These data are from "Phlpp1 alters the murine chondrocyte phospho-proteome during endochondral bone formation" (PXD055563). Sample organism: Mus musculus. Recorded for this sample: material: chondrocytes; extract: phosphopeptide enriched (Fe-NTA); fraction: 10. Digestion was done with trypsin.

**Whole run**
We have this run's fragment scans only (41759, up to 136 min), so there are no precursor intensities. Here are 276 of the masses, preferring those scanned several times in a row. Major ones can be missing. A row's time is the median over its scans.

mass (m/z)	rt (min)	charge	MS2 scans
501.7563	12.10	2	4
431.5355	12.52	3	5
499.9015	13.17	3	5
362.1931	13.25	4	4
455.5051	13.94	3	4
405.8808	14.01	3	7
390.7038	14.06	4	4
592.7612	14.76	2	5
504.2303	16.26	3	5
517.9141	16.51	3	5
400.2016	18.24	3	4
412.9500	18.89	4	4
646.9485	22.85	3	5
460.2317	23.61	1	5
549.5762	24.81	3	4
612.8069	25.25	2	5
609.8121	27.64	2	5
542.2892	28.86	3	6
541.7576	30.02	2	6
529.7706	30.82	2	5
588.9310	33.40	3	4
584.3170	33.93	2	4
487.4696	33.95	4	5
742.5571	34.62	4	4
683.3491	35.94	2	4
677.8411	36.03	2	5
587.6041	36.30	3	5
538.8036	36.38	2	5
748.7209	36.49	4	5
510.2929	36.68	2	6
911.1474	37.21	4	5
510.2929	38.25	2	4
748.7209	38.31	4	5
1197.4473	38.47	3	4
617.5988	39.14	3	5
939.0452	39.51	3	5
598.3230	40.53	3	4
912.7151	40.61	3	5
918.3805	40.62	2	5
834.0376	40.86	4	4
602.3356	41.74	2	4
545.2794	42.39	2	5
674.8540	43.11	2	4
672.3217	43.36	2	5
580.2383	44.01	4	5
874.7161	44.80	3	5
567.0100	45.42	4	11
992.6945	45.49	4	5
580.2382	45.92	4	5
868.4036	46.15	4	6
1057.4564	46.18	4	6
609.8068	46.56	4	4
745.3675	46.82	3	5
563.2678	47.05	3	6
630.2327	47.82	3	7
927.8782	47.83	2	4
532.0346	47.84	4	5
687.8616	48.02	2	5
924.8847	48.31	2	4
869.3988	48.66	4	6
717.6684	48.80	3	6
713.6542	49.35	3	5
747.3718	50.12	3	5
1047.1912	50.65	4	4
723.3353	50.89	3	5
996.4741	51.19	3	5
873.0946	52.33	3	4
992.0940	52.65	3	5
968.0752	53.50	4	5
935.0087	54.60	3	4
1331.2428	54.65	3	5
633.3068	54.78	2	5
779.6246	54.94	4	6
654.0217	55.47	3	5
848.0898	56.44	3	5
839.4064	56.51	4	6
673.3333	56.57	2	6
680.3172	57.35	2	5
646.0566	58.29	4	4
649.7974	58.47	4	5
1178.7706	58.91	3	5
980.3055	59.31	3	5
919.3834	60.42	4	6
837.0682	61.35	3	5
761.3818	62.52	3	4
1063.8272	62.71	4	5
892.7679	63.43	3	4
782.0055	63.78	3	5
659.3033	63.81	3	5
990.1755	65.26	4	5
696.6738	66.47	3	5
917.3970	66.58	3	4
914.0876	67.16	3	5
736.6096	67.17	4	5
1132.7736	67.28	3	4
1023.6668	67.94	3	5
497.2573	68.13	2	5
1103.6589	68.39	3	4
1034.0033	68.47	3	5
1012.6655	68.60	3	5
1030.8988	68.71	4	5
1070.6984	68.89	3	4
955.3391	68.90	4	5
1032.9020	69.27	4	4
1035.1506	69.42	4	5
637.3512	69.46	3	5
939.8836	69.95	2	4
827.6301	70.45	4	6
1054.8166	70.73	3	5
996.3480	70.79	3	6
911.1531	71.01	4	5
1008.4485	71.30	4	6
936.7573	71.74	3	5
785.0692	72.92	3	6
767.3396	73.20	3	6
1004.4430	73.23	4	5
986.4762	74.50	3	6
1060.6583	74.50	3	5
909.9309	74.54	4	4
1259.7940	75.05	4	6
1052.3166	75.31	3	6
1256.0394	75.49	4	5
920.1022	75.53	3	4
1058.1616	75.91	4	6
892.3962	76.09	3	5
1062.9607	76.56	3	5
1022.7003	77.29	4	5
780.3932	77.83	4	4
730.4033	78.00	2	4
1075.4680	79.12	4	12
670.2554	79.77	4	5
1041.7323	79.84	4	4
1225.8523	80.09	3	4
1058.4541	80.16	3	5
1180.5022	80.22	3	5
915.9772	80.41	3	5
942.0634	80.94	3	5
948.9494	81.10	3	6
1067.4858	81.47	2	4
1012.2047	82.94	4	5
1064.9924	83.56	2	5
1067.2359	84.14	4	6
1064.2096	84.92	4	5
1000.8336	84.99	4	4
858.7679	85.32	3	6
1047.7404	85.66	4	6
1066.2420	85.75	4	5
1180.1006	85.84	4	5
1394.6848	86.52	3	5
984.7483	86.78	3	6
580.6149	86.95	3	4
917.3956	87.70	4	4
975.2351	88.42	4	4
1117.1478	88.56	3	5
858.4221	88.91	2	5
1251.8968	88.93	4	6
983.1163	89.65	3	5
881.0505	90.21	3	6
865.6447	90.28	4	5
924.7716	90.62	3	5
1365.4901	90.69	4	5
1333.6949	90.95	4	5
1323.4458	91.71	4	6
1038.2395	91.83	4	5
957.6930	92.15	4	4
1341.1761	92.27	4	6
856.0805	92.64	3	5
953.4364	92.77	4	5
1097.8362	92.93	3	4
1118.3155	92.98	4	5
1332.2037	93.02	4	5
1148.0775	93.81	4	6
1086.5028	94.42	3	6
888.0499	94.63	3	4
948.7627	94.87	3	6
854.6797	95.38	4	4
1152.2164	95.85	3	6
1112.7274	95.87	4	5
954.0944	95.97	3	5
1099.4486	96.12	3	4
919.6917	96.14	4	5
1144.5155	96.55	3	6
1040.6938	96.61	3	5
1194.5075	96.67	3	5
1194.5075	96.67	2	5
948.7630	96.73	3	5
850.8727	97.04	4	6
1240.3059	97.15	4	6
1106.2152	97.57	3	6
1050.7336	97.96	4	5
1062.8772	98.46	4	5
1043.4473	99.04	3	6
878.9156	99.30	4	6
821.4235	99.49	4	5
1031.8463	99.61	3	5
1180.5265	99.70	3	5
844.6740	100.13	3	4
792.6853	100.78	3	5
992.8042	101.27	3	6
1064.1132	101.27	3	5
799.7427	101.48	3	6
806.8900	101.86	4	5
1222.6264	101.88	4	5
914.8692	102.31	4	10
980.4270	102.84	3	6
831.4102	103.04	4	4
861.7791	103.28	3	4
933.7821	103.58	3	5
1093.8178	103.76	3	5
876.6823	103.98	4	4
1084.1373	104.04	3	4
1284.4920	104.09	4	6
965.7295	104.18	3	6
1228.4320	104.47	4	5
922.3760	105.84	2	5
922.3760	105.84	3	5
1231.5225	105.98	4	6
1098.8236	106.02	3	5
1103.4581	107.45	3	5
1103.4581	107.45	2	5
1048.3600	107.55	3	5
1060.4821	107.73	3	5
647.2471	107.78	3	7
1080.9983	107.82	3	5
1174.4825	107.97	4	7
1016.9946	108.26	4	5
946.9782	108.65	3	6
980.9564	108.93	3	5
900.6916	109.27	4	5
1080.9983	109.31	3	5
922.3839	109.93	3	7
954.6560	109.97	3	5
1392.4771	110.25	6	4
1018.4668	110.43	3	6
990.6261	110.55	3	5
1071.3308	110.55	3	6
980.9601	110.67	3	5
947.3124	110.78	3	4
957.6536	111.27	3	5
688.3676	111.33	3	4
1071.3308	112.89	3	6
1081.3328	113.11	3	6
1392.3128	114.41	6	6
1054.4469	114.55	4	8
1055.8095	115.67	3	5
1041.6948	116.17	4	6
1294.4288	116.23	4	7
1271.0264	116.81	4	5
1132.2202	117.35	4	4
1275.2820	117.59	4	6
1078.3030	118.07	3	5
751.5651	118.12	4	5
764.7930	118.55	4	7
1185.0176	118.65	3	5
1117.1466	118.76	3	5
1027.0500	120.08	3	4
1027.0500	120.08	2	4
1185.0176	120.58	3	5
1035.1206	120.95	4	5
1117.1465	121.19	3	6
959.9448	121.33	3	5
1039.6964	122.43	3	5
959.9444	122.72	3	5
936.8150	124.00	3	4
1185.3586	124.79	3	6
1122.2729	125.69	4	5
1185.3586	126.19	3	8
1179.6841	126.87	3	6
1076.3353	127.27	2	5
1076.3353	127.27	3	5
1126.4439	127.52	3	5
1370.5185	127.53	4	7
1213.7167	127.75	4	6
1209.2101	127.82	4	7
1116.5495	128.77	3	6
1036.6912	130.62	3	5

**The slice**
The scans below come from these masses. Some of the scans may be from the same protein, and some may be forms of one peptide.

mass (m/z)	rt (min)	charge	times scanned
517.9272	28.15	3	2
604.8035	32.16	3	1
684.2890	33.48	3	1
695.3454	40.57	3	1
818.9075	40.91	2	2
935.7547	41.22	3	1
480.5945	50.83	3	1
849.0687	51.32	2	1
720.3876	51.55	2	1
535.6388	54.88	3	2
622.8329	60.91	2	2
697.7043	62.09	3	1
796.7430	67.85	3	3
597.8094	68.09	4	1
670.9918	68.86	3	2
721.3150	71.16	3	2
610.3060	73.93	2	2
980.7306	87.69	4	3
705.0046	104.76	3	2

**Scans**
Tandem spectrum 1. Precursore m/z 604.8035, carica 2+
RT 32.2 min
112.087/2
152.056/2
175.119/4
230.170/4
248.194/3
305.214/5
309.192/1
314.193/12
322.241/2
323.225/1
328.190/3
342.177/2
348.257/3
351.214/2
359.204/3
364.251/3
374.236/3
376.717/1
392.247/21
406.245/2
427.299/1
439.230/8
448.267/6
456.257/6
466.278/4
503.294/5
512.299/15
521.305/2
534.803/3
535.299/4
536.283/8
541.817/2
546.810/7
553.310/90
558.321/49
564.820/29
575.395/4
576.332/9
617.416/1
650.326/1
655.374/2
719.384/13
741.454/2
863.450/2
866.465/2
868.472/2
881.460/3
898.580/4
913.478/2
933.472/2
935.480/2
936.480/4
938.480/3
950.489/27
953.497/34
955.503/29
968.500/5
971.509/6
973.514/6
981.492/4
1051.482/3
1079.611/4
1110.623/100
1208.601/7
Marked peaks: 359.204 y3, 456.257 y4, 553.310 y5, 392.247 b1, 342.177 y3-NH3, 439.230 y4-NH3, 535.299 y5-H2O, 536.283 y5-NH3, 719.384 y7-H3PO4, 558.321 b3-H3PO4, 655.374 b4-H3PO4, 503.294 b7-H3PO4++, 364.251 a1, 1208.601 p, 351.214 int(PPR), 448.267 int(PPPR), 112.087 R-NH3 immonium, 305.214 intact tag
Best hit: [+304.2071]-SPS[+79.9663]PPPRS
Estimated probability: 99%
Protein: Isoform 5 of Sorbin and SH3 domain-containing protein 2 (Sorbs2, Q3UTJ2-5) (or a close relative)

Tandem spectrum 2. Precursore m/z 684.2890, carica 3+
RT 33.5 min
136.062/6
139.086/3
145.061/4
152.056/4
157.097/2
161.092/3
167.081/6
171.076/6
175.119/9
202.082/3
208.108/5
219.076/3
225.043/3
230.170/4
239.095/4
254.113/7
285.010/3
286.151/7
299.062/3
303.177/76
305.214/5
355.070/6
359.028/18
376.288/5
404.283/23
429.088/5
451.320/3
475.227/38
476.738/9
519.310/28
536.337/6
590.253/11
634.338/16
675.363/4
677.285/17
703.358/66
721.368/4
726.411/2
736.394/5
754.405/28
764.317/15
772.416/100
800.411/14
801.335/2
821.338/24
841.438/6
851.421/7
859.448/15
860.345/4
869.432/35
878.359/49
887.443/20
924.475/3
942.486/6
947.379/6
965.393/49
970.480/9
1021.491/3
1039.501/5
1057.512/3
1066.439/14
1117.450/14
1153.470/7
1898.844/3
Marked peaks: 175.119 y1, 303.177 y2, 475.227 y4, 590.253 y5, 677.285 y6, 764.317 y7, 821.338 y8, 878.359 y9, 965.393 y10, 1066.439 y11, 1153.470 y12, 404.283 b1, 519.310 b2, 634.338 b3, 801.335 b4, 286.151 y2-NH3, 860.345 y9-H2O, 947.379 y10-H2O, 703.358 b4-H3PO4, 800.411 b5-H3PO4, 887.443 b6-H3PO4, 376.288 a1, 145.061 int(SG), 202.082 int(SGG), 305.214 intact tag
Best hit: [+304.2071]-VDDS[+79.9663]PSTSGGSSDGDQR
Estimated probability: 99%
Protein: Ubiquitin-conjugating enzyme E2 E2 (Ube2e2, Q91W82)

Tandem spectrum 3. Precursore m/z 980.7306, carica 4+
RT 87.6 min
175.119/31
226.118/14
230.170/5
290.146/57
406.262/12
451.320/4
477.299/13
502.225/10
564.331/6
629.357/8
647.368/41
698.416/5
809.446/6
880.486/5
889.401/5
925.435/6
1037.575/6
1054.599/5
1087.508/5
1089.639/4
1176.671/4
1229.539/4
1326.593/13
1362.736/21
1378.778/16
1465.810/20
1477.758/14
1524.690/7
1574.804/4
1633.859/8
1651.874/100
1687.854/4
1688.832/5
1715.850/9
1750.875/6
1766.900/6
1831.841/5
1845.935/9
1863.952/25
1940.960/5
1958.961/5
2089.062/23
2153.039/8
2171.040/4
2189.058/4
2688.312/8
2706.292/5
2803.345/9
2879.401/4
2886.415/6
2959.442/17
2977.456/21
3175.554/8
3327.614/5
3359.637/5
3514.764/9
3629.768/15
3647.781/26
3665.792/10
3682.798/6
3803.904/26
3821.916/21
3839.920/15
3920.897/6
Marked peaks: none made
Best hit: no confident match

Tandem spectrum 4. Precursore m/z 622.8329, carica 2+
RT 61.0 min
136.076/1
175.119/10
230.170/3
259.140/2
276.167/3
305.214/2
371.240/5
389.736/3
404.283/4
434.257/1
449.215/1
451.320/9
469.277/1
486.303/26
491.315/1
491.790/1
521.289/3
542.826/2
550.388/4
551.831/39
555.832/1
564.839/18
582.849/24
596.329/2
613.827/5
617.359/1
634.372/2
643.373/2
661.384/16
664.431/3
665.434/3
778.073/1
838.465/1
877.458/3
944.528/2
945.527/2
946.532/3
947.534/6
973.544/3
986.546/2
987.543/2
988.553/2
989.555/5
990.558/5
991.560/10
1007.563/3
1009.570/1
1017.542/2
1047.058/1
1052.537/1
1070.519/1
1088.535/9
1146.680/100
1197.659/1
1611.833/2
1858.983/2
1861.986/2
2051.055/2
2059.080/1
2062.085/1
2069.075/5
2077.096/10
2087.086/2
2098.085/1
Marked peaks: 175.119 y1, 276.167 y2, 486.303 y4, 404.283 b1, 491.315 b2, 259.140 y2-NH3, 371.240 y3-H2O, 469.277 y4-NH3, 661.384 b4-H3PO4, 1052.537 b7-H2O, 613.827 p-H2O++, 305.214 intact tag
Best hit: [+304.2071]-VSTS[+79.9663]PLTR
Estimated probability: 70%
Lower-ranked matches: [+304.2071]-VST[+79.9663]SPLTR (prob. 10%)
Protein: Thioredoxin-related transmembrane protein 2 (Tmx2, Q9D710), if the peptide is right

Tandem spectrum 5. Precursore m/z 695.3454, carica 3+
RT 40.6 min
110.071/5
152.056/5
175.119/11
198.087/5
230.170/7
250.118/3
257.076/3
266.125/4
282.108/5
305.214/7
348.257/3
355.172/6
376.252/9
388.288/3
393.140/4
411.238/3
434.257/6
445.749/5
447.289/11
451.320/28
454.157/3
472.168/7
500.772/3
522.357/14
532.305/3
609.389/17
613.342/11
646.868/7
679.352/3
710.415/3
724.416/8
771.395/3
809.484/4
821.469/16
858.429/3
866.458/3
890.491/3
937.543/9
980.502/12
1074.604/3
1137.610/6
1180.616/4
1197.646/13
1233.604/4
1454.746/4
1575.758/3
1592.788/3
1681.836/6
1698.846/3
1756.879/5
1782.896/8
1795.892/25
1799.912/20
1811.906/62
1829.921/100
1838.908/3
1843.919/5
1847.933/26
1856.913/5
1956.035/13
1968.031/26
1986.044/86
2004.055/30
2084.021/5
Marked peaks: 175.119 y1, 613.342 y5, 1197.646 y10, 1454.746 y12, 771.395 y13++, 376.252 b1, 866.458 y7-NH3, 980.502 y8-NH3, 1180.616 y10-NH3, 532.305 b3-H3PO4, 1698.846 b13-H3PO4, 348.257 a1, 2084.021 p, 305.214 intact tag
Best hit: [+304.2071]-AS[+79.9663]SQESINNRPNNLR
Estimated probability: 75%
Lower-ranked matches: [+304.2071]-ASS[+79.9663]QESINNRPNNLR (prob. 25%)
Protein: Potassium channel subfamily K member 10 (Kcnk10, Q8BUW1)

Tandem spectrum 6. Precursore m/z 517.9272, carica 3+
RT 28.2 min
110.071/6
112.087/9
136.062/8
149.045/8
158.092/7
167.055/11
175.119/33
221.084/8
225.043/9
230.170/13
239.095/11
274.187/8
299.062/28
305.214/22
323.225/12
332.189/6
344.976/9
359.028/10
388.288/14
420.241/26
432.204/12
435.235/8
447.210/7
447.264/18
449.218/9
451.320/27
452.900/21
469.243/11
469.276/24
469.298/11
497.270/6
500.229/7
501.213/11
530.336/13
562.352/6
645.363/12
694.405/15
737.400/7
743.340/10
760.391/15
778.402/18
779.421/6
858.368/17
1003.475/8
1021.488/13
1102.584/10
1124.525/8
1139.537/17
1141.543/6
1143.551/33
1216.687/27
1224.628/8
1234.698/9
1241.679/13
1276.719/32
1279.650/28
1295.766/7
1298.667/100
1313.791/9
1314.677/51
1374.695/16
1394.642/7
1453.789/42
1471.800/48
Marked peaks: 451.320 y1, 694.405 y3, 743.340 b3, 858.368 b4, 562.352 y2-H2O, 530.336 b2-H3PO4, 645.363 b3-H3PO4, 760.391 b4-H3PO4, 1003.475 b6-H3PO4, 112.087 R-NH3 immonium, 305.214 intact tag
Best hit: [+304.2071]-RS[+79.9663]DDNEK[+304.2071]
Estimated probability: 90%
Protein: Adenylate kinase 2, mitochondrial (Ak2, Q9WTP6)

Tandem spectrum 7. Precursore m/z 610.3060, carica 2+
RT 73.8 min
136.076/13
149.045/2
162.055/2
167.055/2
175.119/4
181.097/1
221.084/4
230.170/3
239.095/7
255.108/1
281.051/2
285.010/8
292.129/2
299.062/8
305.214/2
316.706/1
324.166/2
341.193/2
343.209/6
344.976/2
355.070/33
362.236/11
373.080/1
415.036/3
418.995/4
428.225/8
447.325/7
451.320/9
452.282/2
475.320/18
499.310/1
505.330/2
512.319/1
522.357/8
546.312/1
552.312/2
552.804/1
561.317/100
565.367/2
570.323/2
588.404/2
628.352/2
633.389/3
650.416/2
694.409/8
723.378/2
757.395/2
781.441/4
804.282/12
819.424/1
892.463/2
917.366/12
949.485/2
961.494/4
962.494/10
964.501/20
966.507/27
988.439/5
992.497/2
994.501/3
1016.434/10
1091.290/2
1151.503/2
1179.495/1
Marked peaks: 175.119 y1, 452.282 b1, 565.367 b2, 694.409 b3, 781.441 b4, 341.193 y3-H3PO4, 428.225 y4-H3PO4, 561.317 p-H3PO4++, 305.214 intact tag
Best hit: [+304.2071]-FLESPS[+79.9663]R
Estimated probability: 95%
Protein: YEATS domain-containing protein 2 (Yeats2, Q3TUF7)

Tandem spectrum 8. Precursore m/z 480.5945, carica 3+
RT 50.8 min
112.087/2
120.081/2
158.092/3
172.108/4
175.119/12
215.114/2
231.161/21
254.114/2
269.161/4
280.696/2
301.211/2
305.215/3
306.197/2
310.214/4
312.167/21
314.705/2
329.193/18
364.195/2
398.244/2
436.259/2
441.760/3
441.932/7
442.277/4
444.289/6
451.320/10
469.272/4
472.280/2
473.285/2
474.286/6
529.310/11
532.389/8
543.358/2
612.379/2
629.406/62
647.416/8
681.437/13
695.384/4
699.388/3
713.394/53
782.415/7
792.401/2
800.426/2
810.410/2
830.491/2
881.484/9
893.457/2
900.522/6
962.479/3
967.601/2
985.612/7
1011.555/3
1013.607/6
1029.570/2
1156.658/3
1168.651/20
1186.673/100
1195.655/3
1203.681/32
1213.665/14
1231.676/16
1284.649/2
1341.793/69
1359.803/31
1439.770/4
Marked peaks: 175.119 y1, 329.193 y3, 442.277 y4, 529.310 y5, 713.394 y7, 231.161 b1++, 280.696 b2++, 364.195 b3++, 158.092 y1-NH3, 215.114 y2-NH3, 312.167 y3-NH3, 695.384 y7-H2O, 782.415 y8-H3PO4, 881.484 y9-H3PO4, 543.358 b2-NH3, 629.406 b3-H3PO4, 893.457 b5-H2O, 900.522 b6-H3PO4, 1013.607 b7-H3PO4, 532.389 a2, 699.388 a3, 1439.770 p, 112.087 R-NH3 immonium, 305.215 intact tag
Best hit: [+304.2071]-RVS[+79.9663]PSSLPGR
Estimated probability: 98%
Protein: Transmembrane protein 201 (Tmem201, A2A8U2)

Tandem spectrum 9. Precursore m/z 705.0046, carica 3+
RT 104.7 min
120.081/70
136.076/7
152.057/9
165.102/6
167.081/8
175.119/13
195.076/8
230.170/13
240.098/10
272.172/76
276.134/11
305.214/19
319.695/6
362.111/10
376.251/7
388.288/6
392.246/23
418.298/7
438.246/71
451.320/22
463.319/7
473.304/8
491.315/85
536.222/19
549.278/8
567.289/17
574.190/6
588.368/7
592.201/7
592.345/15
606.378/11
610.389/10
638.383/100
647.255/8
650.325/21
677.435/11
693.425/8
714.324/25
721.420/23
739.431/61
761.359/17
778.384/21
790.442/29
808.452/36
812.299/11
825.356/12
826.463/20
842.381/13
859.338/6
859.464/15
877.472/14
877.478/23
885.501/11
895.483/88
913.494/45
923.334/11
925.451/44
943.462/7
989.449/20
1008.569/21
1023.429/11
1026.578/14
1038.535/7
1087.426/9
Marked peaks: 175.119 y1, 272.172 y2, 536.222 y4, 812.299 y6, 1087.426 y8, 392.246 b1, 491.315 b2, 638.383 b3, 739.431 b4, 826.463 b5, 913.494 b6, 1026.578 b7, 438.246 y4-H3PO4, 567.289 y5-H3PO4, 647.255 y5-H2O, 714.324 y6-H3PO4, 842.381 y7-H3PO4, 923.334 y7-NH3, 989.449 y8-H3PO4, 1023.429 y8-CH4SO, 473.304 b2-H2O, 721.420 b4-H2O, 808.452 b5-H2O, 895.483 b6-H2O, 1008.569 b7-H2O, 463.319 a2, 610.389 a3, 885.501 a6, 276.134 int(FQ), 362.111 int(PS[+79.9663]P), 120.081 F immonium, 305.214 intact tag
Best hit: [+304.2071]-SVFTSSLFQM[+15.9949]EPS[+79.9663]PR
Estimated probability: 99%
Protein: Rho GTPase-activating protein 31 (Arhgap31, A6X8Z5)

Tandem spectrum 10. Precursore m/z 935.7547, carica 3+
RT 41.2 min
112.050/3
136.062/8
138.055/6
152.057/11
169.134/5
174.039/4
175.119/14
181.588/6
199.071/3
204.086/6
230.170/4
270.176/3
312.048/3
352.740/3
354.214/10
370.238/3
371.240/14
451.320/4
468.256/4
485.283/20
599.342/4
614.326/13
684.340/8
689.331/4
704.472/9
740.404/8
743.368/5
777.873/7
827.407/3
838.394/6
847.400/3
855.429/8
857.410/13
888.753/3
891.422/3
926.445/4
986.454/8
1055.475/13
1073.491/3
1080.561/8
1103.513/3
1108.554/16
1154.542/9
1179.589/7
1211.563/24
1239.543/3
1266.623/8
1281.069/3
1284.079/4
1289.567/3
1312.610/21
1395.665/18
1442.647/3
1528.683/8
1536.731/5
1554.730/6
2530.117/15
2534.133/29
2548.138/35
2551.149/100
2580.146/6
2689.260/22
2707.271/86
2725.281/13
Marked peaks: 175.119 y1, 371.240 y3, 485.283 y4, 614.326 y5, 743.368 y6, 857.410 y7, 986.454 y8, 1108.554 b7, 1179.589 b8, 1266.623 b9, 1395.665 b10, 354.214 y3-NH3, 468.256 y4-NH3, 1055.475 y9-H3PO4, 1154.542 y10-H3PO4, 1211.563 y11-H3PO4, 1312.610 y12-H3PO4, 1528.683 y14-H3PO4, 689.331 b10-H2O++, 1080.561 a7
Best hit: [+304.2071]-SREQSSEASETGVS[+79.9663]ENEENPVR
Estimated probability: 99%
Protein: Sister chromatid cohesion protein PDS5 homolog A (Pds5a, Q6A026)

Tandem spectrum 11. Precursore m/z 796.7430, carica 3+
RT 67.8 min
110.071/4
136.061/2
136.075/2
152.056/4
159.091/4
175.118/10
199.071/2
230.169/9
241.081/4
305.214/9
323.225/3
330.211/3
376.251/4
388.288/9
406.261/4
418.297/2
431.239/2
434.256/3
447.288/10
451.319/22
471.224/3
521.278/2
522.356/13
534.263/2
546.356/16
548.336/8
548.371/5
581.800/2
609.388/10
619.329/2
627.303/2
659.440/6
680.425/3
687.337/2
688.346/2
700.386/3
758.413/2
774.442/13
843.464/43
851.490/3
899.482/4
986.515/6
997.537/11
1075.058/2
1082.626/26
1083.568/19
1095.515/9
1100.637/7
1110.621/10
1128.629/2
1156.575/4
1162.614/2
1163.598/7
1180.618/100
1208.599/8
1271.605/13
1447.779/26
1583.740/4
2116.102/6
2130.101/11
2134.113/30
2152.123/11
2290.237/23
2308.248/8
Marked peaks: 175.118 y1, 700.386 y5, 899.482 y8, 986.515 y9, 1083.568 y10, 1180.618 y11, 1447.779 y14, 406.261 b1, 330.211 b3++, 774.442 b4, 471.224 b5++, 1095.515 b7, 1208.599 b8, 1162.614 y11-H2O, 1163.598 y11-NH3, 843.464 b5-H3PO4, 997.537 b7-H3PO4, 1110.621 b8-H3PO4, 110.071 H immonium, 305.214 intact tag
Best hit: [+304.2071]-TPRDS[+79.9663]PGIPPSAGAHQLFR
Estimated probability: 99%
Protein: Ribosomal protein S6 kinase alpha-1 (Rps6ka1, P18653)

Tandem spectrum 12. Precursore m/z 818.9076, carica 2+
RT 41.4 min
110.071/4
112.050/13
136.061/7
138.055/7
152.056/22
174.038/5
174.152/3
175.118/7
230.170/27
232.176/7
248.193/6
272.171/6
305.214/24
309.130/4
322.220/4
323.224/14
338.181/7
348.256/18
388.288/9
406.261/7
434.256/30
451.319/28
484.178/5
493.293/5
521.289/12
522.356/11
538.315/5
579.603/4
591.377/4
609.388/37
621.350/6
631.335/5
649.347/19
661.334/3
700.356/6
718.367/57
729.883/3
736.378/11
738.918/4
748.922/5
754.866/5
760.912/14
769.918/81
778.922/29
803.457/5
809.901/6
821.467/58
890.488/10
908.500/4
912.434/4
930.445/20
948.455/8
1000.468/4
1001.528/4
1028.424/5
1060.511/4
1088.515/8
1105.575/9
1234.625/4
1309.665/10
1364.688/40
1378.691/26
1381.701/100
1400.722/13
Marked peaks: 451.319 y1, 522.356 y2, 609.388 y3, 821.467 y5, 434.256 b1, 521.289 b2, 649.347 b3, 1028.424 b6, 591.377 y3-H2O, 803.457 y5-H2O, 890.488 y6-H3PO4, 1105.575 y8-H3PO4, 631.335 b3-H2O, 718.367 b4-H3PO4, 930.445 b6-H3PO4, 1088.515 b8-H3PO4, 406.261 a1, 493.293 a2, 621.350 a3, 769.918 p-H3PO4++, 809.901 p-H2O++, 305.214 intact tag
Best hit: [+304.2071]-ESQS[+79.9663]PDSAK[+304.2071]
Estimated probability: 99%
Protein: Isoform 5 of Sorbin and SH3 domain-containing protein 2 (Sorbs2, Q3UTJ2-5) (or a close relative)

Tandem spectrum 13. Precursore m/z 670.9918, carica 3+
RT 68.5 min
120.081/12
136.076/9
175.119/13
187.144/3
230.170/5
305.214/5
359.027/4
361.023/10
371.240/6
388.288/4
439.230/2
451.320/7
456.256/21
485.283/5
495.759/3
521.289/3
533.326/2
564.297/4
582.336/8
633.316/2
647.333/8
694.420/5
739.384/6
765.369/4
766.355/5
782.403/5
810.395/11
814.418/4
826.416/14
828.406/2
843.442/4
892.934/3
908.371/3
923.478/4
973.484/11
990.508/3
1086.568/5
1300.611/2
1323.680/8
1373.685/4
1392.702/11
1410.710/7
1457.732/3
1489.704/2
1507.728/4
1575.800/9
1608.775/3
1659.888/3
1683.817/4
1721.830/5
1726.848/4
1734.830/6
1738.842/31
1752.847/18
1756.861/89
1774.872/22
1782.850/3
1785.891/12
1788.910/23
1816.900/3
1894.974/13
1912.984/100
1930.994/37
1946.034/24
Marked peaks: 175.119 y1, 456.256 y4, 843.442 y8, 990.508 y9, 495.759 y9++, 1323.680 y12, 521.289 b2, 908.371 b5, 439.230 y4-NH3, 739.384 y7-NH3, 826.416 y8-NH3, 973.484 y9-NH3, 1086.568 y10-NH3, 1392.702 y13-H3PO4, 1507.728 y14-H3PO4, 647.333 b4-H3PO4, 810.395 b5-H3PO4, 923.478 b6-H3PO4, 1457.732 b11-H3PO4, 120.081 F immonium, 136.076 Y immonium, 305.214 intact tag
Best hit: [+304.2071]-TDS[+79.9663]GYLFSGSRPPSR
Estimated probability: 95%
Protein: Transmembrane protein 201 (Tmem201, A2A8U2)

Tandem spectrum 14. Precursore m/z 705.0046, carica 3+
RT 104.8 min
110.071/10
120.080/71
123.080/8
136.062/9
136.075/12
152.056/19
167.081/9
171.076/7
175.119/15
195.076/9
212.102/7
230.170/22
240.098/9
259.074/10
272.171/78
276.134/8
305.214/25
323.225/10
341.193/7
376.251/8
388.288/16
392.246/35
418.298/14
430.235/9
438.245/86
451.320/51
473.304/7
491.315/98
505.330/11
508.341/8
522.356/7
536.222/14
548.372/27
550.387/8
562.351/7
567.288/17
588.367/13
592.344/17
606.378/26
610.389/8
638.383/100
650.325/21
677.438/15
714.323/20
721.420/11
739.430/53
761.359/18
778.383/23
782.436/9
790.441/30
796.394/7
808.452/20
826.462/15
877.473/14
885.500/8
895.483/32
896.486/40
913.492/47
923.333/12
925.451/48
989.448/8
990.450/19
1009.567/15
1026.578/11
Same precursor as scan 9 and at about the same time. Recurring here: scan 9's b3, b4, b5, b6, b7, y1, y2 and y4.
Marked peaks: 175.119 y1, 272.171 y2, 536.222 y4, 392.246 b1, 491.315 b2, 638.383 b3, 739.430 b4, 826.462 b5, 913.492 b6, 1026.578 b7, 341.193 y3-H3PO4, 438.245 y4-H3PO4, 567.288 y5-H3PO4, 714.323 y6-H3PO4, 923.333 y7-NH3, 989.448 y8-H3PO4, 473.304 b2-H2O, 721.420 b4-H2O, 808.452 b5-H2O, 895.483 b6-H2O, 610.389 a3, 885.500 a6, 276.134 int(FQ), 120.080 F immonium, 305.214 intact tag
Best hit: [+304.2071]-SVFTSSLFQM[+15.9949]EPS[+79.9663]PR
Estimated probability: 99%
Protein: Rho GTPase-activating protein 31 (Arhgap31, A6X8Z5)

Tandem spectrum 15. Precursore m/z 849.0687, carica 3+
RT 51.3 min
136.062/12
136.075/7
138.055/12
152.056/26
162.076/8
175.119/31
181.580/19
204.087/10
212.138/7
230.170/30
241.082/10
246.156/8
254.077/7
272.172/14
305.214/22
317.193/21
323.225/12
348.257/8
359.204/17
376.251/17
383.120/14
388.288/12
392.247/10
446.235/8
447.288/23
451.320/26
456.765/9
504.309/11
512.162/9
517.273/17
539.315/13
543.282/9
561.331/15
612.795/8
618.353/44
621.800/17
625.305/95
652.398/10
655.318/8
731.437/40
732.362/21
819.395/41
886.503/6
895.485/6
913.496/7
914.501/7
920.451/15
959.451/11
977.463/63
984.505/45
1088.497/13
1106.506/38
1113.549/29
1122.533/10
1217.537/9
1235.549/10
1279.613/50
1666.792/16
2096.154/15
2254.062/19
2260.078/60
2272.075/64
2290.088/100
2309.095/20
Marked peaks: 175.119 y1, 272.172 y2, 359.204 y3, 625.305 y5, 1279.613 y11, 392.247 b1, 539.315 b2, 652.398 b3, 913.496 b6, 895.485 b6-H2O, 305.214 intact tag, 914.501 b6 iso1
Best hit: [+304.2071]-SFISSSPSS[+79.9663]PSRAQDHESPR isolated at M+2
Estimated probability: 55%
Lower-ranked matches: [+304.2071]-SFIS[+79.9663]SSPSSPSRAQDHESPR isolated at M+2 (prob. 15%); [+304.2071]-SFISSSPS[+79.9663]SPSRAQDHESPR isolated at M+2 (prob. 10%); [+304.2071]-SFISS[+79.9663]SPSSPSRAQDHESPR isolated at M+2 (prob. 10%)
Protein: Isoform 5 of Sorbin and SH3 domain-containing protein 2 (Sorbs2, Q3UTJ2-5) (or a close relative)

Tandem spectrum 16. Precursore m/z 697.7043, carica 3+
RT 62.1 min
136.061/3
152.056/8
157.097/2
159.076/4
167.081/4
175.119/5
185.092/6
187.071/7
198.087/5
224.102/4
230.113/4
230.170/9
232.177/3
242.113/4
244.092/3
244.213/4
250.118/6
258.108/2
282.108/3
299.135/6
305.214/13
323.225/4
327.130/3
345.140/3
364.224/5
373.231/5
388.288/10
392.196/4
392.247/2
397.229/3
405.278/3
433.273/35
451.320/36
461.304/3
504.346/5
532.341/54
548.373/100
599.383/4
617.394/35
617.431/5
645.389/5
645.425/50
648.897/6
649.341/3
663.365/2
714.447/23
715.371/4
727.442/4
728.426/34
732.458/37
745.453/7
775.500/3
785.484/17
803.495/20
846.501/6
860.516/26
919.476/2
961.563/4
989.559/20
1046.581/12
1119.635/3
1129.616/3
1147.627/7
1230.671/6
Marked peaks: 451.320 y1, 548.373 y2, 715.371 y3, 433.273 b1, 532.341 b2, 645.425 b3, 732.458 b4, 803.495 b5, 860.516 b6, 989.559 b7, 1046.581 b8, 1147.627 b9, 617.394 y3-H3PO4, 745.453 y4-H3PO4, 373.231 y4-H3PO4++, 846.501 y5-H3PO4, 714.447 b4-H2O, 785.484 b5-H2O, 1129.616 b9-H2O, 1230.671 b10-H2O, 405.278 a1, 504.346 a2, 617.431 a3, 775.500 a5, 961.563 a7, 1119.635 a9, 159.076 int(SA), 187.071 int(GE), 230.113 int(TQ), 244.092 int(GEG), 258.108 int(AGE), 345.140 int(SAGE), 305.214 intact tag
Best hit: [+304.2071]-QVISAGEGTTQS[+79.9663]PK[+304.2071]
Estimated probability: 99%
Protein: YEATS domain-containing protein 2 (Yeats2, Q3TUF7)

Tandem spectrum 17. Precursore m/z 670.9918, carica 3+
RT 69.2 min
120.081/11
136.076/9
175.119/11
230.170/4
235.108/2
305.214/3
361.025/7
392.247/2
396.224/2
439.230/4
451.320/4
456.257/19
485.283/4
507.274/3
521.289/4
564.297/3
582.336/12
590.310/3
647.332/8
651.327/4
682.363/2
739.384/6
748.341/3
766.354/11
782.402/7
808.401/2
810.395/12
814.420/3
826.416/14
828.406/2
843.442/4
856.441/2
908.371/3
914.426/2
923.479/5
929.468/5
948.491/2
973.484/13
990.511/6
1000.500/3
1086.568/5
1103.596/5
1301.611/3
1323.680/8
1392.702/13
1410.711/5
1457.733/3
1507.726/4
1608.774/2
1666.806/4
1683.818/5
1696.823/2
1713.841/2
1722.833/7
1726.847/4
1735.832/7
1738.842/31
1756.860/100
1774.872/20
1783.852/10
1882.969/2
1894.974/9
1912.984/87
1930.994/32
The same precursor as scan 13. Shared peaks include scan 13's b2, b5, y1, y4, y8, y9 and y12.
Marked peaks: 175.119 y1, 456.257 y4, 843.442 y8, 990.511 y9, 1103.596 y10, 1323.680 y12, 521.289 b2, 908.371 b5, 439.230 y4-NH3, 682.363 y6-NH3, 739.384 y7-NH3, 826.416 y8-NH3, 973.484 y9-NH3, 1086.568 y10-NH3, 1392.702 y13-H3PO4, 1507.726 y14-H3PO4, 590.310 b3-H3PO4, 647.332 b4-H3PO4, 810.395 b5-H3PO4, 923.479 b6-H3PO4, 1457.733 b11-H3PO4, 120.081 F immonium, 136.076 Y immonium, 305.214 intact tag
Best hit: [+304.2071]-TDS[+79.9663]GYLFSGSRPPSR
Estimated probability: 95%
Protein: Transmembrane protein 201 (Tmem201, A2A8U2)

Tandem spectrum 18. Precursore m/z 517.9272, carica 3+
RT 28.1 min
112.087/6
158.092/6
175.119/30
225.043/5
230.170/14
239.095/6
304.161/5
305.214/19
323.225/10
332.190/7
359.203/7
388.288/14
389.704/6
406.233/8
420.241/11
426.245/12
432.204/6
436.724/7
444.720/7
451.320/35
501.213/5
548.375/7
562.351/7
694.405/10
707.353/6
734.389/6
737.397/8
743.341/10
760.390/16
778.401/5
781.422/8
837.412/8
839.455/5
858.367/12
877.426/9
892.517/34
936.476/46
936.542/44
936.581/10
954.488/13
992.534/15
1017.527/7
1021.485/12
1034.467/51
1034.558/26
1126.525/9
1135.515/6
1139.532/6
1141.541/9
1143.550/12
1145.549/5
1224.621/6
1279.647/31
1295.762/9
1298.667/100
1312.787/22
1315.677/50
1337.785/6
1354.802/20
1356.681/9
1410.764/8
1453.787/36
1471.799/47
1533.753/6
Same precursor as scan 6 and at about the same time. The peaks in common include that scan's b3, b4, y1 and y3.
Marked peaks: 451.320 y1, 694.405 y3, 743.341 b3, 858.367 b4, 562.351 y2-H2O, 760.390 b4-H3PO4, 112.087 R-NH3 immonium, 305.214 intact tag
Best hit: [+304.2071]-RS[+79.9663]DDNEK[+304.2071]
Estimated probability: 90%
Protein: Adenylate kinase 2, mitochondrial (Ak2, Q9WTP6)

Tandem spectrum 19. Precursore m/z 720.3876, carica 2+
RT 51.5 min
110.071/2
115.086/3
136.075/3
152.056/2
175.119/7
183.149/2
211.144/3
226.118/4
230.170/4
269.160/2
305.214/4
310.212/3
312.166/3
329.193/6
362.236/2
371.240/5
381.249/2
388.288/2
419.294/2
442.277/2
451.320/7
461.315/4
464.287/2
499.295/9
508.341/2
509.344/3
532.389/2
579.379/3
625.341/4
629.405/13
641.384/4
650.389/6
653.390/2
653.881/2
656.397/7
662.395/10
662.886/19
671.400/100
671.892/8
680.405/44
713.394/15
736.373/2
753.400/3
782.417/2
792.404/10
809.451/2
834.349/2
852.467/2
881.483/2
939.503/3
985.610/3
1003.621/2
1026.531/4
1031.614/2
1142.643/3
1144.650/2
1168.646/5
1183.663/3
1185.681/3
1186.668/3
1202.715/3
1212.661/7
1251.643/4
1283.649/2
Same neutral mass as scan 8, at another charge. Recurring here: that scan's y1, y3, y4 and y7.
Marked peaks: 175.119 y1, 329.193 y3, 442.277 y4, 713.394 y7, 461.315 b1, 312.166 y3-NH3, 782.417 y8-H3PO4, 881.483 y9-H3PO4, 629.405 b3-H3PO4, 532.389 a2, 671.400 p-H3PO4++, 305.214 intact tag
Best hit: [+304.2071]-RVS[+79.9663]PSSLPGR
Estimated probability: 99%
Protein: Transmembrane protein 201 (Tmem201, A2A8U2)

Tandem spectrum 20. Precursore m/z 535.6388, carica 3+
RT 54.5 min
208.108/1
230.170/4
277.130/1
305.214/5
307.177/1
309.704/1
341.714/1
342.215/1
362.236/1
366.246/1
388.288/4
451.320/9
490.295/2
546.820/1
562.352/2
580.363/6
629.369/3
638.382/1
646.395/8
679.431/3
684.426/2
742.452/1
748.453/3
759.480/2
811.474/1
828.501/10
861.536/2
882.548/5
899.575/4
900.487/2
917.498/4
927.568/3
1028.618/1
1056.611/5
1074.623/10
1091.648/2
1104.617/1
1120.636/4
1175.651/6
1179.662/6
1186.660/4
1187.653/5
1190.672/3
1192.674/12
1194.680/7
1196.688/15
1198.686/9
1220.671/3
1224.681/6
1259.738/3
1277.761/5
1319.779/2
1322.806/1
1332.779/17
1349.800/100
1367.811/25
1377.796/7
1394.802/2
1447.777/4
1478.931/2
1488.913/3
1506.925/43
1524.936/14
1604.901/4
Marked peaks: 451.320 y1, 580.363 y2, 679.431 y3, 362.236 b1, 490.295 b2, 646.395 b3, 759.480 b4, 562.352 y2-H2O, 748.453 y4-H3PO4, 861.536 y5-H3PO4, 629.369 b3-NH3, 742.452 b4-NH3, 828.501 b5-H3PO4, 927.568 b6-H3PO4, 1056.611 b7-H3PO4, 1604.901 p, 305.214 intact tag
Best hit: [+304.2071]-GQRLS[+79.9663]VEK[+304.2071]
Estimated probability: 90%
Protein: Rho GTPase-activating protein 31 (Arhgap31, A6X8Z5)

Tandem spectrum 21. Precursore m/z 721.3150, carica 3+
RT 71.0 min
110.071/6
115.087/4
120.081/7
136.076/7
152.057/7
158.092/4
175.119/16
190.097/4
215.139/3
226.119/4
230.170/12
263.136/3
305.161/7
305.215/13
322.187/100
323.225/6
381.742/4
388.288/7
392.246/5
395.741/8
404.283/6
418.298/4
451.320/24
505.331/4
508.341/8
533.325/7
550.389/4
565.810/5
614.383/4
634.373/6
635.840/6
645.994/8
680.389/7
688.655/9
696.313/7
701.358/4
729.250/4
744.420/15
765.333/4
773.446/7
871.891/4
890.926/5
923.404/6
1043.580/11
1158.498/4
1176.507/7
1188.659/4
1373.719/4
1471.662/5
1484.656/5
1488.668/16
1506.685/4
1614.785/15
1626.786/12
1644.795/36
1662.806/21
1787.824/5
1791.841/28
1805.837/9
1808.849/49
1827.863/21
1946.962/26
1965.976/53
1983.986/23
Marked peaks: 175.119 y1, 322.187 y2, 696.313 y6, 392.246 b1, 505.331 b2, 634.373 b3, 395.741 b4++, 158.092 y1-NH3, 305.161 y2-NH3, 765.333 y7-H3PO4, 923.404 y9-H3PO4, 773.446 b4-NH3, 1043.580 b7-H3PO4, 565.810 b8-H3PO4++, 871.891 b14-H3PO4++, 688.655 p-H3PO4+++, 120.081 F immonium, 305.215 intact tag
Best hit: [+304.2071]-SLERPSS[+79.9663]SAS[+79.9663]MAGDFR
Estimated probability: 65%
Lower-ranked matches: [+304.2071]-SLERPS[+79.9663]SSAS[+79.9663]MAGDFR (prob. 30%)
Protein: Isoform 5 of Sorbin and SH3 domain-containing protein 2 (Sorbs2, Q3UTJ2-5) (or a close relative)

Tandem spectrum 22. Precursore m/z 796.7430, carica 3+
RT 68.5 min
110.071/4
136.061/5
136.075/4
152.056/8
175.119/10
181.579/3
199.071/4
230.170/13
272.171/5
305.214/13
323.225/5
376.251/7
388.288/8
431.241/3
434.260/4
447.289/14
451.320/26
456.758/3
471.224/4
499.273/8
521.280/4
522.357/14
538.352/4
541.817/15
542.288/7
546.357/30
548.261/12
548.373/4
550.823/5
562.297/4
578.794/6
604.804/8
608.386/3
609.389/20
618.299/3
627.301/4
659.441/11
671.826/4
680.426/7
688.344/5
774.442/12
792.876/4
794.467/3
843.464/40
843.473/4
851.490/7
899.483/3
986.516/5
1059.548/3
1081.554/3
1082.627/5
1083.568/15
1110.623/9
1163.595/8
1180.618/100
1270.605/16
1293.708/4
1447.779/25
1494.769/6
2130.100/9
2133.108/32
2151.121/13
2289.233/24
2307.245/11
The same precursor as scan 11. The peaks in common include scan 11's b4, b5++, y1, y8, y9, y10, y11 and y14.
Marked peaks: 175.119 y1, 899.483 y8, 986.516 y9, 1083.568 y10, 542.288 y10++, 1180.618 y11, 1293.708 y12, 1447.779 y14, 774.442 b4, 471.224 b5++, 548.261 b7++, 604.804 b8++, 1163.595 y11-NH3, 843.464 b5-H3PO4, 499.273 b7-H3PO4++, 1110.623 b8-H3PO4, 110.071 H immonium, 305.214 intact tag
Best hit: [+304.2071]-TPRDS[+79.9663]PGIPPSAGAHQLFR
Estimated probability: 90%
Protein: Ribosomal protein S6 kinase alpha-1 (Rps6ka1, P18653)

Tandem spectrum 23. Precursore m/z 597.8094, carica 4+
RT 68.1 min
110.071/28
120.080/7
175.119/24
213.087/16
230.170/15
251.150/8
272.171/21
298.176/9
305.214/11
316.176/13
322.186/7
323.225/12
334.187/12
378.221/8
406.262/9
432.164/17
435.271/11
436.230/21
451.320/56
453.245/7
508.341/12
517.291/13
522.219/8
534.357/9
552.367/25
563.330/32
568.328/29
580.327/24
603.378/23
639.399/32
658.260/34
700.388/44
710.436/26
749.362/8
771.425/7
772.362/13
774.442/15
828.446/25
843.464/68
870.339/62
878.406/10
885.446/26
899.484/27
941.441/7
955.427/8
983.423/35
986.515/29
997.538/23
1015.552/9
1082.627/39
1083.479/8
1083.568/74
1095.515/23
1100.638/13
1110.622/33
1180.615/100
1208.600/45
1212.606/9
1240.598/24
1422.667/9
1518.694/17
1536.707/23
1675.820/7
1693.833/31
The same neutral mass as scan 11, in a different charge state and at about the same time. Recurring here: scan 11's b7, b8, y1, y5, y8, y9, y10 and y11.
Marked peaks: 175.119 y1, 322.186 y2, 435.271 y3, 563.330 y4, 700.388 y5, 771.425 y6, 828.446 y7, 899.484 y8, 986.515 y9, 1083.568 y10, 1180.615 y11, 406.262 b1, 774.442 b4, 941.441 b5, 1095.515 b7, 1208.600 b8, 843.464 b5-H3PO4, 997.538 b7-H3PO4, 1110.622 b8-H3PO4, 110.071 H immonium, 120.080 F immonium, 305.214 intact tag
Best hit: [+304.2071]-TPRDS[+79.9663]PGIPPSAGAHQLFR
Estimated probability: 99%
Protein: Ribosomal protein S6 kinase alpha-1 (Rps6ka1, P18653)

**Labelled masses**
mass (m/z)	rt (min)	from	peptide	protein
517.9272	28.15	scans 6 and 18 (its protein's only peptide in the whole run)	[+304.2071]-RS[+79.9663]DDNEK[+304.2071]	Ak2 (rests on one peptide)
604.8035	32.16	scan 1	[+304.2071]-SPS[+79.9663]PPPRS	Sorbs2 (or a close relative)
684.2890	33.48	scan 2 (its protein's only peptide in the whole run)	[+304.2071]-VDDS[+79.9663]PSTSGGSSDGDQR	Ube2e2 (rests on one peptide)
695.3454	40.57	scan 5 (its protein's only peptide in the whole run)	[+304.2071]-AS[+79.9663]SQESINNRPNNLR (site uncertain)	Kcnk10 (rests on one peptide)
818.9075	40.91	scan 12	[+304.2071]-ESQS[+79.9663]PDSAK[+304.2071]	Sorbs2 (or a close relative)
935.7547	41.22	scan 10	[+304.2071]-SREQSSEASETGVS[+79.9663]ENEENPVR	Pds5a
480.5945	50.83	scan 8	[+304.2071]-RVS[+79.9663]PSSLPGR	Tmem201
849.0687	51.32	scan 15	[+304.2071]-SFISSSPSS[+79.9663]PSRAQDHESPR isolated at M+2 (site uncertain)	Sorbs2 (or a close relative)
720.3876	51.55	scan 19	[+304.2071]-RVS[+79.9663]PSSLPGR	Tmem201
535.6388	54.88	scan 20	[+304.2071]-GQRLS[+79.9663]VEK[+304.2071]	Arhgap31
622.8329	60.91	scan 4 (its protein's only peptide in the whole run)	[+304.2071]-VSTS[+79.9663]PLTR (uncertain)	Tmx2, if the peptide is right (rests on one peptide)
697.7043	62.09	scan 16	[+304.2071]-QVISAGEGTTQS[+79.9663]PK[+304.2071]	Yeats2
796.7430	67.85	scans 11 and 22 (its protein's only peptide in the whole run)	[+304.2071]-TPRDS[+79.9663]PGIPPSAGAHQLFR	Rps6ka1 (rests on one peptide)
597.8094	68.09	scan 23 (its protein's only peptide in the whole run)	[+304.2071]-TPRDS[+79.9663]PGIPPSAGAHQLFR	Rps6ka1 (rests on one peptide)
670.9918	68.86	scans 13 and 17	[+304.2071]-TDS[+79.9663]GYLFSGSRPPSR	Tmem201
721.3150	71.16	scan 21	[+304.2071]-SLERPSS[+79.9663]SAS[+79.9663]MAGDFR (site uncertain)	Sorbs2 (or a close relative)
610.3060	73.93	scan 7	[+304.2071]-FLESPS[+79.9663]R	Yeats2
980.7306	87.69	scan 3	unlabelled	-
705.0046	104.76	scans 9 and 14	[+304.2071]-SVFTSSLFQM[+15.9949]EPS[+79.9663]PR	Arhgap31

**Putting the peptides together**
- Scans 1, 12, 15 and 21: 4 peptides of Isoform 5 of Sorbin and SH3 domain-containing protein 2 (Sorbs2, Q3UTJ2-5). These scans cover residues 37-45, 330-337, 383-398 and 438-457 of its 707 residues. Each could also come from a close relative.
- Scans 7 and 16: 2 peptides of YEATS domain-containing protein 2 (Yeats2, Q3TUF7). These scans cover residues 115-121 and 629-642 of its 1407 residues.
- Scans 8, 13, 17 and 19: 2 peptides of Transmembrane protein 201 (Tmem201, A2A8U2). These scans cover residues 439-448 and 464-478 of its 664 residues.
- Scans 9, 14 and 20: 2 peptides of Rho GTPase-activating protein 31 (Arhgap31, A6X8Z5). These scans cover residues 328-335 and 452-466 of its 1425 residues.